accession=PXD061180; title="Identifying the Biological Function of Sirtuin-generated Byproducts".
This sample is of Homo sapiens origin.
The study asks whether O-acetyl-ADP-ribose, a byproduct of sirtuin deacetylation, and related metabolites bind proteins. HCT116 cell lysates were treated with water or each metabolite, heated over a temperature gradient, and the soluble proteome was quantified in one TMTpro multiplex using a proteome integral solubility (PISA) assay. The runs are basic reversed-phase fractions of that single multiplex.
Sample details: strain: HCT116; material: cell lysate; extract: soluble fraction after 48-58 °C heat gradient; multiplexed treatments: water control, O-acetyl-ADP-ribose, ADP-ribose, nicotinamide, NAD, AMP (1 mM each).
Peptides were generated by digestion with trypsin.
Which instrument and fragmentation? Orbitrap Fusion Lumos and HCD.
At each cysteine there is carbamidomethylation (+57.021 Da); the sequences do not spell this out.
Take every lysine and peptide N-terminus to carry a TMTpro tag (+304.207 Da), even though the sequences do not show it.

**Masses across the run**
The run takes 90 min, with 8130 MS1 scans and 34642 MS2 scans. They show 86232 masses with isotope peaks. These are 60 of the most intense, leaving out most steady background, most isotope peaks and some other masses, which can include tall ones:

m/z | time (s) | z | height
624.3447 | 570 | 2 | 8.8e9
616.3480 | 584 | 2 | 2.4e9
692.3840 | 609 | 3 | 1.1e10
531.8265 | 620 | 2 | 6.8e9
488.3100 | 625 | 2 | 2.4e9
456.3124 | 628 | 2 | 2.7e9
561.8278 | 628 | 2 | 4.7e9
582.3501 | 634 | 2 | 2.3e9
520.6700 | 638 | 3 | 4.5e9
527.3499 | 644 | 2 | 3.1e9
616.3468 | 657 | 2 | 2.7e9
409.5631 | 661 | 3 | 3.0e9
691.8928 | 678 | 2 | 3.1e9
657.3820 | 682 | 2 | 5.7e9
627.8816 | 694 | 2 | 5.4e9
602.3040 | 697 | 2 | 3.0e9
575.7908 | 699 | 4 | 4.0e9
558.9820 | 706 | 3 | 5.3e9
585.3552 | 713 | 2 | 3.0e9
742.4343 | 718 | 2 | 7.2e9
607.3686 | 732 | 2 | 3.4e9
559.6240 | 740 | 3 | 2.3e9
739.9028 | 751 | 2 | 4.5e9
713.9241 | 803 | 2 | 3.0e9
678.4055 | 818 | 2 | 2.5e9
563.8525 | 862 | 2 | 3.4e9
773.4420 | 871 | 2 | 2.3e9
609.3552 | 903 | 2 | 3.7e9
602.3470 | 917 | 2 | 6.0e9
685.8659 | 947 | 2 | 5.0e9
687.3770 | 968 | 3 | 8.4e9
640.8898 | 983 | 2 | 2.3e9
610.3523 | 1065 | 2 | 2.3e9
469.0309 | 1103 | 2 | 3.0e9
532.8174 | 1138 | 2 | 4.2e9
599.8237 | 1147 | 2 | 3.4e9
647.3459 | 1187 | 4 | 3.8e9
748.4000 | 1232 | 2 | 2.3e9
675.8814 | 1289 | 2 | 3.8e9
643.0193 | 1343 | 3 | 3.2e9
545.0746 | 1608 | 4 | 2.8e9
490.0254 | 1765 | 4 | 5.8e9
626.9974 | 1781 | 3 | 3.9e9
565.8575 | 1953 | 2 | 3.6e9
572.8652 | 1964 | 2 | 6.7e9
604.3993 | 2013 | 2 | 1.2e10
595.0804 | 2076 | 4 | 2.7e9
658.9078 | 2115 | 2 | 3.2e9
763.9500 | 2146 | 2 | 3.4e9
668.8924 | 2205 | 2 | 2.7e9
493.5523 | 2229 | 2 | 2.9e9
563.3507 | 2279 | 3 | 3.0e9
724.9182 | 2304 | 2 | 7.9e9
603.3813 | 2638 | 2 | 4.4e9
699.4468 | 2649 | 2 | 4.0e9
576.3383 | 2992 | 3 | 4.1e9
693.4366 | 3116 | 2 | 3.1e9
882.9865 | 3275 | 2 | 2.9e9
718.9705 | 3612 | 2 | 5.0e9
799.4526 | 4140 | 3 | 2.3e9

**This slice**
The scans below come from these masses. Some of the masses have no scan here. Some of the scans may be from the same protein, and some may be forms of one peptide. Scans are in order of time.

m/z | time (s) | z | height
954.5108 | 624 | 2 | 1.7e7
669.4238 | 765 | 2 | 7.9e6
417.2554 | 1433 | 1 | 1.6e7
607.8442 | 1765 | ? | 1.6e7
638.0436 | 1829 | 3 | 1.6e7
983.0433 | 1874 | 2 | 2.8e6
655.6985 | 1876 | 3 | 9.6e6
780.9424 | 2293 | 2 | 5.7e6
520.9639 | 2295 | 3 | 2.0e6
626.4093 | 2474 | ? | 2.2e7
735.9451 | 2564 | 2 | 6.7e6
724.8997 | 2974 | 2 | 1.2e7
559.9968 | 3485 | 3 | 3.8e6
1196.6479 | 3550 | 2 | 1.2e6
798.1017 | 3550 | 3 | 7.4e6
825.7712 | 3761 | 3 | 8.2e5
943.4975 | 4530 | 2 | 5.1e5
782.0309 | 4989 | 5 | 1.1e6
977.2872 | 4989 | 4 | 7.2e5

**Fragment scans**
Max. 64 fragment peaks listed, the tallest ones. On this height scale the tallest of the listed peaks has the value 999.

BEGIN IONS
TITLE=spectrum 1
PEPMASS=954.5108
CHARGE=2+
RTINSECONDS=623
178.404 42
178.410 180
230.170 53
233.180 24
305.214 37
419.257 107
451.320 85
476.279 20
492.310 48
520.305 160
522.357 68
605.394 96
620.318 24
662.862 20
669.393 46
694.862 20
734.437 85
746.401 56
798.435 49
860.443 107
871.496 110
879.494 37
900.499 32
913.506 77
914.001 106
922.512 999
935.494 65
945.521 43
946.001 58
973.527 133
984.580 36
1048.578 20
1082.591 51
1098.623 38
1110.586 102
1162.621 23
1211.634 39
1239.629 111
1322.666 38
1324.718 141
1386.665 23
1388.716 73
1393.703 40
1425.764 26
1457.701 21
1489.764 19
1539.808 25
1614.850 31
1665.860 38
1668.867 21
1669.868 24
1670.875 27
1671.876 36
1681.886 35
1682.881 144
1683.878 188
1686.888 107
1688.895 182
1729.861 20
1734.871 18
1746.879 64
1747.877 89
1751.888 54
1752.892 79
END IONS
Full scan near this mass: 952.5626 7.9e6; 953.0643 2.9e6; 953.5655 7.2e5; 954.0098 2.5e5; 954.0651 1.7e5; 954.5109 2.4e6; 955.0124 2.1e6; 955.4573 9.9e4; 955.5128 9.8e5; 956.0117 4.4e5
Leading candidate: NTPENLHEM[Oxidation]AK
Confidence: very strong, 99%
From: Endoribonuclease LACTB2 (LACTB2, Q53H82)
Ion assignments: cleaved tag at 305.21, b(1) at 419.26, y(1) at 451.32, a(2) at 492.31, b(2) at 520.31, y(2) at 522.36, y(3)-CH4SO at 605.39, b(8)++ at 620.32, y(9)-CH4SO++ at 662.86, y(3) at 669.39, y(9)++ at 694.86, y(4)-CH4SO at 734.44, b(4) at 746.40, y(4) at 798.44, b(5) at 860.44, y(5)-CH4SO at 871.50, precursor-CH4SO++ at 922.51, y(5) at 935.49, precursor-NH3++ at 946.00, b(6) at 973.53, y(6)-CH4SO at 984.58, y(6) at 1048.58, a(7) at 1082.59, y(7)-CH4SO at 1098.62, b(7) at 1110.59, y(7) at 1162.62, a(8) at 1211.63, b(8) at 1239.63, b(9)-CH4SO at 1322.67, y(9)-CH4SO at 1324.72, b(9) at 1386.67, y(9) at 1388.72, b(10)-CH4SO at 1393.70, y(10)-CH4SO at 1425.76, b(10) at 1457.70, y(10) at 1489.76

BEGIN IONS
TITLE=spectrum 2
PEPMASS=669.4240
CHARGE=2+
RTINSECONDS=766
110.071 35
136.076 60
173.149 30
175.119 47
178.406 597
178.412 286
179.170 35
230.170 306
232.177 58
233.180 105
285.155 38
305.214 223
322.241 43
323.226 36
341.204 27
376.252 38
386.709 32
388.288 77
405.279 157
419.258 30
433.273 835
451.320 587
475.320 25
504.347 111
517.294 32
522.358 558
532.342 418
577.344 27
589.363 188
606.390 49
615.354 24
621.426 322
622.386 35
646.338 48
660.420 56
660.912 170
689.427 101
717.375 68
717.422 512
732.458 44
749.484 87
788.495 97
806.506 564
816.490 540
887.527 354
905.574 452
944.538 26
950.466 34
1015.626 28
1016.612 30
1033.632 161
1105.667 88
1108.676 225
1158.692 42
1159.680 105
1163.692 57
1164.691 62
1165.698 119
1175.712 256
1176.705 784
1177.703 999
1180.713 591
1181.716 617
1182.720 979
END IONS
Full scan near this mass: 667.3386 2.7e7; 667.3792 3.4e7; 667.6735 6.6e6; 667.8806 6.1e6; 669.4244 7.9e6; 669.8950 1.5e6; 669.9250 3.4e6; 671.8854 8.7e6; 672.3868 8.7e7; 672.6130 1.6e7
Leading candidate: QVGQVAK
Confidence: very strong, 99%
From: NudC domain-containing protein 1 (NUDCD1, Q96RS6)
Ion assignments: int(VGQ) at 285.16, cleaved tag at 305.21, a(1) at 405.28, b(1) at 433.27, y(1) at 451.32, a(2) at 504.35, y(2) at 522.36, b(2) at 532.34, b(3) at 589.36, y(3) at 621.43, precursor-H2O++ at 660.42, precursor-NH3++ at 660.91, a(4) at 689.43, b(4) at 717.42, y(4)-NH3 at 732.46, y(4) at 749.48, a(5) at 788.50, y(5) at 806.51, b(5) at 816.49, b(6) at 887.53, y(6) at 905.57

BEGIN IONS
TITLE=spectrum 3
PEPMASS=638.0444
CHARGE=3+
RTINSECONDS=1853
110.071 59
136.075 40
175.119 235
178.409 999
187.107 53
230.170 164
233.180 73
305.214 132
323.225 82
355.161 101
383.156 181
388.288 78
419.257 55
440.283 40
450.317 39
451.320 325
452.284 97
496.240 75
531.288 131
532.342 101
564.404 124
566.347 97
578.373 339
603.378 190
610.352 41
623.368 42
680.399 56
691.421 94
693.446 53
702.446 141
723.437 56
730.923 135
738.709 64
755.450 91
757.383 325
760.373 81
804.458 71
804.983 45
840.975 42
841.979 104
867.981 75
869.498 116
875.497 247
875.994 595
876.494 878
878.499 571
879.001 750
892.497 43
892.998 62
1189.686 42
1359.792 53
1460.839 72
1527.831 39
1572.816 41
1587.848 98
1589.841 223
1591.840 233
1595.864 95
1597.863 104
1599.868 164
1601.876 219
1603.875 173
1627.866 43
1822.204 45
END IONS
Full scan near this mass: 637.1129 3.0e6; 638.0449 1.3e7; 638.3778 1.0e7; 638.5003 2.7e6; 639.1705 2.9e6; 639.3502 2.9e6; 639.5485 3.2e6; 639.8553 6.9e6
Leading candidate: FTGLKPEQVER
Confidence: very strong, 99%
From: Aspartate aminotransferase, mitochondrial (GOT2, P00505)
Ion assignments: y(1) at 175.12, cleaved tag at 305.21, b(1) at 452.28, y(4) at 531.29, b(5)++ at 578.37, b(3) at 610.35, y(9)++ at 680.40, b(7)++ at 691.42, b(4) at 723.44, y(10)++ at 730.92, b(8)++ at 755.45, y(6) at 757.38, b(9)++ at 804.98, b(10)++ at 869.50, y(7) at 1189.69, y(9) at 1359.79, y(10) at 1460.84

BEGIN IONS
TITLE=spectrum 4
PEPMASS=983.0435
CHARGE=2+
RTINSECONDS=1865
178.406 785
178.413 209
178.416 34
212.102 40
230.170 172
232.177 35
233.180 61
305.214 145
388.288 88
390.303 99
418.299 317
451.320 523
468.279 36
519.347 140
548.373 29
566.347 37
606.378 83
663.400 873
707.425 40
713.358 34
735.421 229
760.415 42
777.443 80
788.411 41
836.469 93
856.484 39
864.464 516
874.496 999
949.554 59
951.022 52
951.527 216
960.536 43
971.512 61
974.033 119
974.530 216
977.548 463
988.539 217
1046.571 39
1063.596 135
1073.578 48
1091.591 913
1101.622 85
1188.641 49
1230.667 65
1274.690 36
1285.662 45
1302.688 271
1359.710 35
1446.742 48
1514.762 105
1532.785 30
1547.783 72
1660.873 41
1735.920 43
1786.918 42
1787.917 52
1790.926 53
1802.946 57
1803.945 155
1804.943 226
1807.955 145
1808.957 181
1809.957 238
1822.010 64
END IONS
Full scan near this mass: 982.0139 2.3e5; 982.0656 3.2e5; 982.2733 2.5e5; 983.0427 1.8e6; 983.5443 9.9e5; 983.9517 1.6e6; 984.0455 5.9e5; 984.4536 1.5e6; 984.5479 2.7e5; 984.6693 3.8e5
Leading candidate: LTSEELNPNPDK
Confidence: very strong, 99%
From: NudC domain-containing protein 1 (NUDCD1, Q96RS6)
Ion assignments: int(NP) at 212.10, cleaved tag at 305.21, a(1) at 390.30, b(1) at 418.30, y(1) at 451.32, b(2) at 519.35, y(2) at 566.35, b(3) at 606.38, y(3) at 663.40, a(4) at 707.43, b(4) at 735.42, y(4)-NH3 at 760.42, y(4) at 777.44, a(5) at 836.47, y(5)-H2O at 856.48, b(5) at 864.46, y(5) at 874.50, a(6) at 949.55, y(6)-NH3 at 971.51, precursor-H2O++ at 974.03, precursor-NH3++ at 974.53, b(6) at 977.55, y(6) at 988.54, a(7) at 1063.60, b(7)-H2O at 1073.58, b(7) at 1091.59, y(7) at 1101.62, b(8) at 1188.64, y(8) at 1230.67, a(9) at 1274.69, b(9)-NH3 at 1285.66, b(9) at 1302.69, y(9) at 1359.71, y(10) at 1446.74, b(11) at 1514.76, y(11) at 1547.78

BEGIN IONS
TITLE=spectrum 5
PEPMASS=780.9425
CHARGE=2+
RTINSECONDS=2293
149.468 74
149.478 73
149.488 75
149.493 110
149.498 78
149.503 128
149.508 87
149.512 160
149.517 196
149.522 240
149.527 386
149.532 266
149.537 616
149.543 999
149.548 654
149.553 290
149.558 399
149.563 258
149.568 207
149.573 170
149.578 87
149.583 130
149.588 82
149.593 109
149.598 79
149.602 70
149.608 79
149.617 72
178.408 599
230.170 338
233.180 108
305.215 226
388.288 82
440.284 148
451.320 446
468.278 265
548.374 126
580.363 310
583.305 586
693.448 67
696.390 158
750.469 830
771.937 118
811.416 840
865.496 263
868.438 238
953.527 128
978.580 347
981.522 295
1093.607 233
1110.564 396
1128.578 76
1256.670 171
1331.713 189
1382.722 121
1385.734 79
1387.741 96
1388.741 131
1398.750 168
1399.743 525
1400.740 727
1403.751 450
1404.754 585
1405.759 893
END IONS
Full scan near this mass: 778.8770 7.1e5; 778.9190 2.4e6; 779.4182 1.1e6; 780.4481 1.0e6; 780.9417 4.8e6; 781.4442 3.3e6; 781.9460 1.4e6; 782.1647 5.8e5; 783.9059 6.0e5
Leading candidate: YDLDGLEK
Confidence: very strong, 99%
From: Torsin-4A (TOR4A, Q9NXH8)
Ion assignments: cleaved tag at 305.22, a(1) at 440.28, y(1) at 451.32, b(1) at 468.28, y(2) at 580.36, b(2) at 583.31, y(3) at 693.45, b(3) at 696.39, y(4) at 750.47, precursor-H2O++ at 771.94, b(4) at 811.42, y(5) at 865.50, b(5) at 868.44, a(6) at 953.53, y(6) at 978.58, b(6) at 981.52, y(7) at 1093.61, b(7) at 1110.56

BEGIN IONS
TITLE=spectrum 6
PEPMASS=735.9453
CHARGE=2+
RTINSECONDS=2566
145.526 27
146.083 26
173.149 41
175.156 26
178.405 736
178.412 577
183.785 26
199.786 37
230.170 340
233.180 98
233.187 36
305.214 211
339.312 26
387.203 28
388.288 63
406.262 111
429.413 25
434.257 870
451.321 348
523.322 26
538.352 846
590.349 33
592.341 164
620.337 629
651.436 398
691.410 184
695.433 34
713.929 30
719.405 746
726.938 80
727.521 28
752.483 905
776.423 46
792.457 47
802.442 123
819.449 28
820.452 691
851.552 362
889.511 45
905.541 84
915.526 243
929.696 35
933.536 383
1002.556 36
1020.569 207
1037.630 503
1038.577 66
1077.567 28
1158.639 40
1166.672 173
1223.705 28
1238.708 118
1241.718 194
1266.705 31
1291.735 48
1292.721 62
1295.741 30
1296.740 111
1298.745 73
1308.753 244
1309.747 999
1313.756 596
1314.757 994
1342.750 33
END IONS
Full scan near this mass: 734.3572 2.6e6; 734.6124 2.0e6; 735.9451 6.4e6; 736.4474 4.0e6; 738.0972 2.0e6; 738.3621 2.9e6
Leading candidate: EWVTISK
Confidence: very strong, 99%
From: NudC domain-containing protein 1 (NUDCD1, Q96RS6)
Ion assignments: cleaved tag at 305.21, int(WVT) at 387.20, a(1) at 406.26, b(1) at 434.26, y(1) at 451.32, y(2) at 538.35, a(2) at 592.34, b(2) at 620.34, y(3) at 651.44, a(3) at 691.41, b(3) at 719.41, precursor-H2O++ at 726.94, y(4) at 752.48, a(4) at 792.46, b(4)-H2O at 802.44, b(4) at 820.45, y(5) at 851.55, a(5) at 905.54, b(5)-H2O at 915.53, b(5) at 933.54, b(6)-H2O at 1002.56, b(6) at 1020.57, y(6) at 1037.63

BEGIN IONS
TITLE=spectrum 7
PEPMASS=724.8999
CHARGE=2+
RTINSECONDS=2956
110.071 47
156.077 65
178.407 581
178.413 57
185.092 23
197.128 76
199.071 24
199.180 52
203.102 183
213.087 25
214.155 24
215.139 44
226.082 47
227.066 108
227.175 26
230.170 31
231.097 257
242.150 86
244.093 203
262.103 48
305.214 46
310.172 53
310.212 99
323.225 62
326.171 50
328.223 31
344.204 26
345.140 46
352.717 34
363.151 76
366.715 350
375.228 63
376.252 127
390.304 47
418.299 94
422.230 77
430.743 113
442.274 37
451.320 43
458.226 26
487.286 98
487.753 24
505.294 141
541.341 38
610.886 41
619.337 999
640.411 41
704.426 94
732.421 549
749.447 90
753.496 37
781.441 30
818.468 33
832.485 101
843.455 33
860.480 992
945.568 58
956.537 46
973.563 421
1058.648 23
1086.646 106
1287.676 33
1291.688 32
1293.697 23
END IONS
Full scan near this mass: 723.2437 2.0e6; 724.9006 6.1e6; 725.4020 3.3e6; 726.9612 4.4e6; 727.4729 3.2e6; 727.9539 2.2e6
Leading candidate: AENLQLLTEN
Confidence: very strong, 99%
From: Protein HEXIM1 (HEXIM1, O94992)
Ion assignments: int(LT-H2O) at 197.13, int(LL-CO) at 199.18, int(TE-CO) at 203.10, int(TE-H2O) at 213.09, int(LQ-CO) at 214.16, int(LT) at 215.14, int(LL) at 227.18, int(TE) at 231.10, int(LQ) at 242.15, y(2)-H2O at 244.09, y(2) at 262.10, cleaved tag at 305.21, int(LLT-H2O) at 310.21, int(LLT) at 328.22, y(3)-H2O at 345.14, y(3) at 363.15, b(1) at 376.25, y(4)-H2O at 458.23, b(2)-H2O at 487.29, b(2) at 505.29, b(3) at 619.34, a(4) at 704.43, b(4) at 732.42, a(5) at 832.49, b(5)-NH3 at 843.46, b(5) at 860.48, a(6) at 945.57, b(6)-NH3 at 956.54, b(6) at 973.56, a(7) at 1058.65, b(7) at 1086.65

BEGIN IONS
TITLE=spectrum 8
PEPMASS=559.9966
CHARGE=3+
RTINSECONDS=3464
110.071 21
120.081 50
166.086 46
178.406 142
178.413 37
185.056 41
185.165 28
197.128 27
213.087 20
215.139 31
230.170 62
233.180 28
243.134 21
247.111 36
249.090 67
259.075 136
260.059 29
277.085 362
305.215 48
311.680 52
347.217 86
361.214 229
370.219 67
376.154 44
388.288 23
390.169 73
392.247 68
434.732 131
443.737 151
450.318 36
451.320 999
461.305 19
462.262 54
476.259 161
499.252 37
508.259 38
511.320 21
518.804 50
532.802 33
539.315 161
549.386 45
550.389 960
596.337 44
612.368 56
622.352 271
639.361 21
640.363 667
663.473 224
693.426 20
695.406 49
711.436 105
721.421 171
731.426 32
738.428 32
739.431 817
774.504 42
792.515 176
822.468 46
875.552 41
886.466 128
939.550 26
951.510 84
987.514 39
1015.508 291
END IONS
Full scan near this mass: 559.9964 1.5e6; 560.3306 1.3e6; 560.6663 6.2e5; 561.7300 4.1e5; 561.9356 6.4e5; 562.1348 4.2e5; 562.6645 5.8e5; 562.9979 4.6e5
Leading candidate: SFTVM[Oxidation]ELVK
Confidence: very strong, 99%
From: Endoribonuclease LACTB2 (LACTB2, Q53H82)
Ion assignments: imm(F) at 120.08, int(EL-CO) at 215.14, int(EL) at 243.13, int(VM[Oxidation]) at 247.11, int(M[Oxidation]E-CO) at 249.09, int(M[Oxidation]E-H2O) at 259.08, int(M[Oxidation]E) at 277.09, cleaved tag at 305.22, int(VM[Oxidation]E) at 376.15, int(M[Oxidation]EL) at 390.17, b(1) at 392.25, y(1) at 451.32, a(2) at 511.32, b(2) at 539.32, y(2) at 550.39, a(3) at 612.37, b(3)-H2O at 622.35, b(3) at 640.36, y(3) at 663.47, a(4) at 711.44, b(4)-H2O at 721.42, b(4) at 739.43, y(4)-H2O at 774.50, y(4) at 792.52, b(5)-CH4SO at 822.47, y(5)-CH4SO at 875.55, b(5) at 886.47, y(5) at 939.55, b(6)-CH4SO at 951.51, a(6) at 987.51, b(6) at 1015.51

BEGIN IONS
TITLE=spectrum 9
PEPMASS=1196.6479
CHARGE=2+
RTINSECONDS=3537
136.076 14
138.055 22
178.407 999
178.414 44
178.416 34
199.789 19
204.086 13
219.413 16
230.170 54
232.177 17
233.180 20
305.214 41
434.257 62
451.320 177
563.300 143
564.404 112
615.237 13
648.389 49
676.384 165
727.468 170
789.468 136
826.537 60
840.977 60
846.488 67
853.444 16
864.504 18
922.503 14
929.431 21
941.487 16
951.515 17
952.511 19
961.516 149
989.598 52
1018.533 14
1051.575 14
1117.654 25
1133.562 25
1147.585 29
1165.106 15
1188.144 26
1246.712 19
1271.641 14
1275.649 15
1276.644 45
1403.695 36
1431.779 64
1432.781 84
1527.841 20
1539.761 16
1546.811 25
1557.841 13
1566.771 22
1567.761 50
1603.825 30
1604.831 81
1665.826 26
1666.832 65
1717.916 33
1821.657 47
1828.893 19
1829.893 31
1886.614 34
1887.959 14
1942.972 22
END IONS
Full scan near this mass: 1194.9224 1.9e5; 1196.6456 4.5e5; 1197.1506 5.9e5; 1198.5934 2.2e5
Leading candidate: EEIIGN[Deamidated]GEQQYVYLK
Confidence: very strong, 99%
From: Endoribonuclease LACTB2 (LACTB2, Q53H82)
Ion assignments: imm(Y) at 136.08, cleaved tag at 305.21, b(1) at 434.26, y(1) at 451.32, b(2) at 563.30, y(2) at 564.40, a(3) at 648.39, b(3) at 676.38, y(3) at 727.47, b(4) at 789.47, y(4) at 826.54, b(5) at 846.49, b(6) at 961.52, y(5) at 989.60, b(7) at 1018.53, y(6) at 1117.65, b(8) at 1147.59, precursor-NH3++ at 1188.14, b(9) at 1275.65, b(10) at 1403.70, y(9) at 1431.78, y(9) isotope at 1432.78, y(10) at 1546.81, b(11) at 1566.77, y(11) at 1603.83, b(12) at 1665.83, b(13) at 1828.89, b(13) isotope at 1829.89

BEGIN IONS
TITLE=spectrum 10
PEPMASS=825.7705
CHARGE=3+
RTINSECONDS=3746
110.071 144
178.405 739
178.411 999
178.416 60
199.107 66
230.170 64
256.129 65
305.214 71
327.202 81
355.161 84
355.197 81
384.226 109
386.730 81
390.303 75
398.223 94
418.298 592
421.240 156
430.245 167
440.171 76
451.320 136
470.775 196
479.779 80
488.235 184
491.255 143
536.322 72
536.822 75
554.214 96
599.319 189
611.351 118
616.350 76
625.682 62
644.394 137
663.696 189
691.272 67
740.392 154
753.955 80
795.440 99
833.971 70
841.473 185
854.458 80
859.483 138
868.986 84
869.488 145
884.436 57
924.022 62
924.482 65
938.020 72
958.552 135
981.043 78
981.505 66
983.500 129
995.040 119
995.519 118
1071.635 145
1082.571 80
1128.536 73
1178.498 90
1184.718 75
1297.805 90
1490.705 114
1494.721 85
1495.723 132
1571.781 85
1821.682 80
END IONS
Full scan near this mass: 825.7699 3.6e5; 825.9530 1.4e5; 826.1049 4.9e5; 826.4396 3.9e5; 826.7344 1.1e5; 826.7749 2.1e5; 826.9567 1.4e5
Leading candidate: IPEQSVLLLHACAHNPTGVD
Confidence: strong, 90%
From: Aspartate aminotransferase, mitochondrial (GOT2, P00505)
Ion assignments: imm(H) at 110.07, int(PTG) at 256.13, cleaved tag at 305.21, int(PEQ) at 355.16, int(PTGV) at 355.20, a(1) at 390.30, b(1) at 418.30, int(HACA) at 440.17, y(5) at 488.24, b(3) at 644.39, b(5)-H2O at 841.47, b(5) at 859.48, b(13)++ at 868.99, b(13)++ isotope at 869.49, b(6) at 958.55, b(7) at 1071.64, y(11) at 1178.50, b(8) at 1184.72, b(9) at 1297.81

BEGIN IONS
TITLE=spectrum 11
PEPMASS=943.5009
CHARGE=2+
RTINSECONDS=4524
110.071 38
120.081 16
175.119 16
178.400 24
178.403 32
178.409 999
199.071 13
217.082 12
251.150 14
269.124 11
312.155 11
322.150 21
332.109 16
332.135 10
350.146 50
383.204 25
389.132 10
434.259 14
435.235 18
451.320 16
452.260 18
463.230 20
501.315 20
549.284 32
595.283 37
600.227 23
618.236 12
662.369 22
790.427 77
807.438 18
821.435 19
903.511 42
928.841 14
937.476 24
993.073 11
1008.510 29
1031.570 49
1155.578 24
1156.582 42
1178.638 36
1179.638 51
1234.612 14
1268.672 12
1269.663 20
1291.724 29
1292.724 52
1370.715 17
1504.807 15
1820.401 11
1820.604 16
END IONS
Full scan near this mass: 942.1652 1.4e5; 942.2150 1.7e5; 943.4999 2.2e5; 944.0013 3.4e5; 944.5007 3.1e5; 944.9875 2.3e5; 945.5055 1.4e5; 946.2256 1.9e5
Leading candidate: EDIQIQFLPDHIN
Confidence: very strong, 99%
From: NudC domain-containing protein 1 (NUDCD1, Q96RS6)
Ion assignments: imm(H) at 110.07, imm(F) at 120.08, y(3) at 383.20, b(1) at 434.26, b(2) at 549.28, y(5) at 595.28, b(3) at 662.37, b(4) at 790.43, b(5) at 903.51, b(6) at 1031.57, b(7) at 1178.64, b(7) isotope at 1179.64, b(8) at 1291.72

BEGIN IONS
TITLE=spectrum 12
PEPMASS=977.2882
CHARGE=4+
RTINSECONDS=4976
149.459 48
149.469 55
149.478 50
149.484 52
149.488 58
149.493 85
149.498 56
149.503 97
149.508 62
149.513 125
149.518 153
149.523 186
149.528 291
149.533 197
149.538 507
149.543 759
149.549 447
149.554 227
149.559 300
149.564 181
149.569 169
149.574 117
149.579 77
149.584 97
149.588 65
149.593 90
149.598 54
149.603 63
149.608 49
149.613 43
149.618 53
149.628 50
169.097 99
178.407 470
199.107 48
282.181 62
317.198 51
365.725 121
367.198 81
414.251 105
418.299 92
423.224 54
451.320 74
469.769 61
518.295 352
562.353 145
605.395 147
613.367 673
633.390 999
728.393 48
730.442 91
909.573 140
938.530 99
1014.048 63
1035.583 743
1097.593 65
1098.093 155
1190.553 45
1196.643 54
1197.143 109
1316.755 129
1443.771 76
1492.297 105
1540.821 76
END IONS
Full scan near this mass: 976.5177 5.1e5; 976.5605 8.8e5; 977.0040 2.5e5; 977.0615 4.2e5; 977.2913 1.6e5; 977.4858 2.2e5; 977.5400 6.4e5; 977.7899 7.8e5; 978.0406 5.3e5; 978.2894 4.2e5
Leading candidate: LSGAPPPPPSAPARPCPAPAPTPTPAIPPIDPEVLR
Confidence: strong, 90%
From: BLOC-1-related complex subunit 6 (BORCS6, Q96GS4)
Ion assignments: int(PAI) at 282.18, int(PAPT) at 367.20, b(1) at 418.30, int(PPID) at 423.22, y(8)++ at 469.77, y(9)++ at 518.30, b(3) at 562.35, a(4) at 605.40, y(5) at 613.37, b(4) at 633.39, y(6) at 728.39, b(5) at 730.44, y(8) at 938.53, y(9) at 1035.58, b(20)++ at 1097.59, b(20)++ isotope at 1098.09, b(22)++ at 1196.64, b(22)++ isotope at 1197.14, y(12) at 1316.76

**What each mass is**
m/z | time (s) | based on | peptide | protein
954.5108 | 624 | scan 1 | NTPENLHEM[Oxidation]AK | LACTB2
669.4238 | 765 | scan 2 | QVGQVAK | NUDCD1
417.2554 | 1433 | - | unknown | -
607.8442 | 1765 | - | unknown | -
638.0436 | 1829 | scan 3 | FTGLKPEQVER | GOT2
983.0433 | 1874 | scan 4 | LTSEELNPNPDK | NUDCD1
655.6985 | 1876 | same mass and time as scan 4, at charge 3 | LTSEELNPNPDK | NUDCD1
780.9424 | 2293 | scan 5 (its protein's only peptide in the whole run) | YDLDGLEK | TOR4A (rests on one peptide)
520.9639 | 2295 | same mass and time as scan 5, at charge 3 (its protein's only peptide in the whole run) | YDLDGLEK | TOR4A (rests on one peptide)
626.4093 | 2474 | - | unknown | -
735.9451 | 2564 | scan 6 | EWVTISK | NUDCD1
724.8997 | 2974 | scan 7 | AENLQLLTEN | HEXIM1
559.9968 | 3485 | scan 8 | SFTVM[Oxidation]ELVK | LACTB2
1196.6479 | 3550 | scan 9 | EEIIGN[Deamidated]GEQQYVYLK | LACTB2
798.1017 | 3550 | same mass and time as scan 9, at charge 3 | EEIIGN[Deamidated]GEQQYVYLK | LACTB2
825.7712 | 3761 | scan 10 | IPEQSVLLLHACAHNPTGVD | GOT2
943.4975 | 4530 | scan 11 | EDIQIQFLPDHIN | NUDCD1
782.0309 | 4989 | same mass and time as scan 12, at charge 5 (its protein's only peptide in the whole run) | LSGAPPPPPSAPARPCPAPAPTPTPAIPPIDPEVLR | BORCS6 (rests on one peptide)
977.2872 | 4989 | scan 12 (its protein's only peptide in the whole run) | LSGAPPPPPSAPARPCPAPAPTPTPAIPPIDPEVLR | BORCS6 (rests on one peptide)

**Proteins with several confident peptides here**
- Scans 1, 8 and 9: 3 peptides of Endoribonuclease LACTB2 (LACTB2, Q53H82). These scans cover residues 111-125, 235-243 and 248-258 of its 288 residues.
- Scans 2, 4, 6 and 11: 4 peptides of NudC domain-containing protein 1 (NUDCD1, Q96RS6). These scans cover residues 204-210, 300-312, 386-397 and 538-544 of its 583 residues.
- Scans 3 and 10: 2 peptides of Aspartate aminotransferase, mitochondrial (GOT2, P00505). These scans cover residues 201-220 and 383-393 of its 430 residues.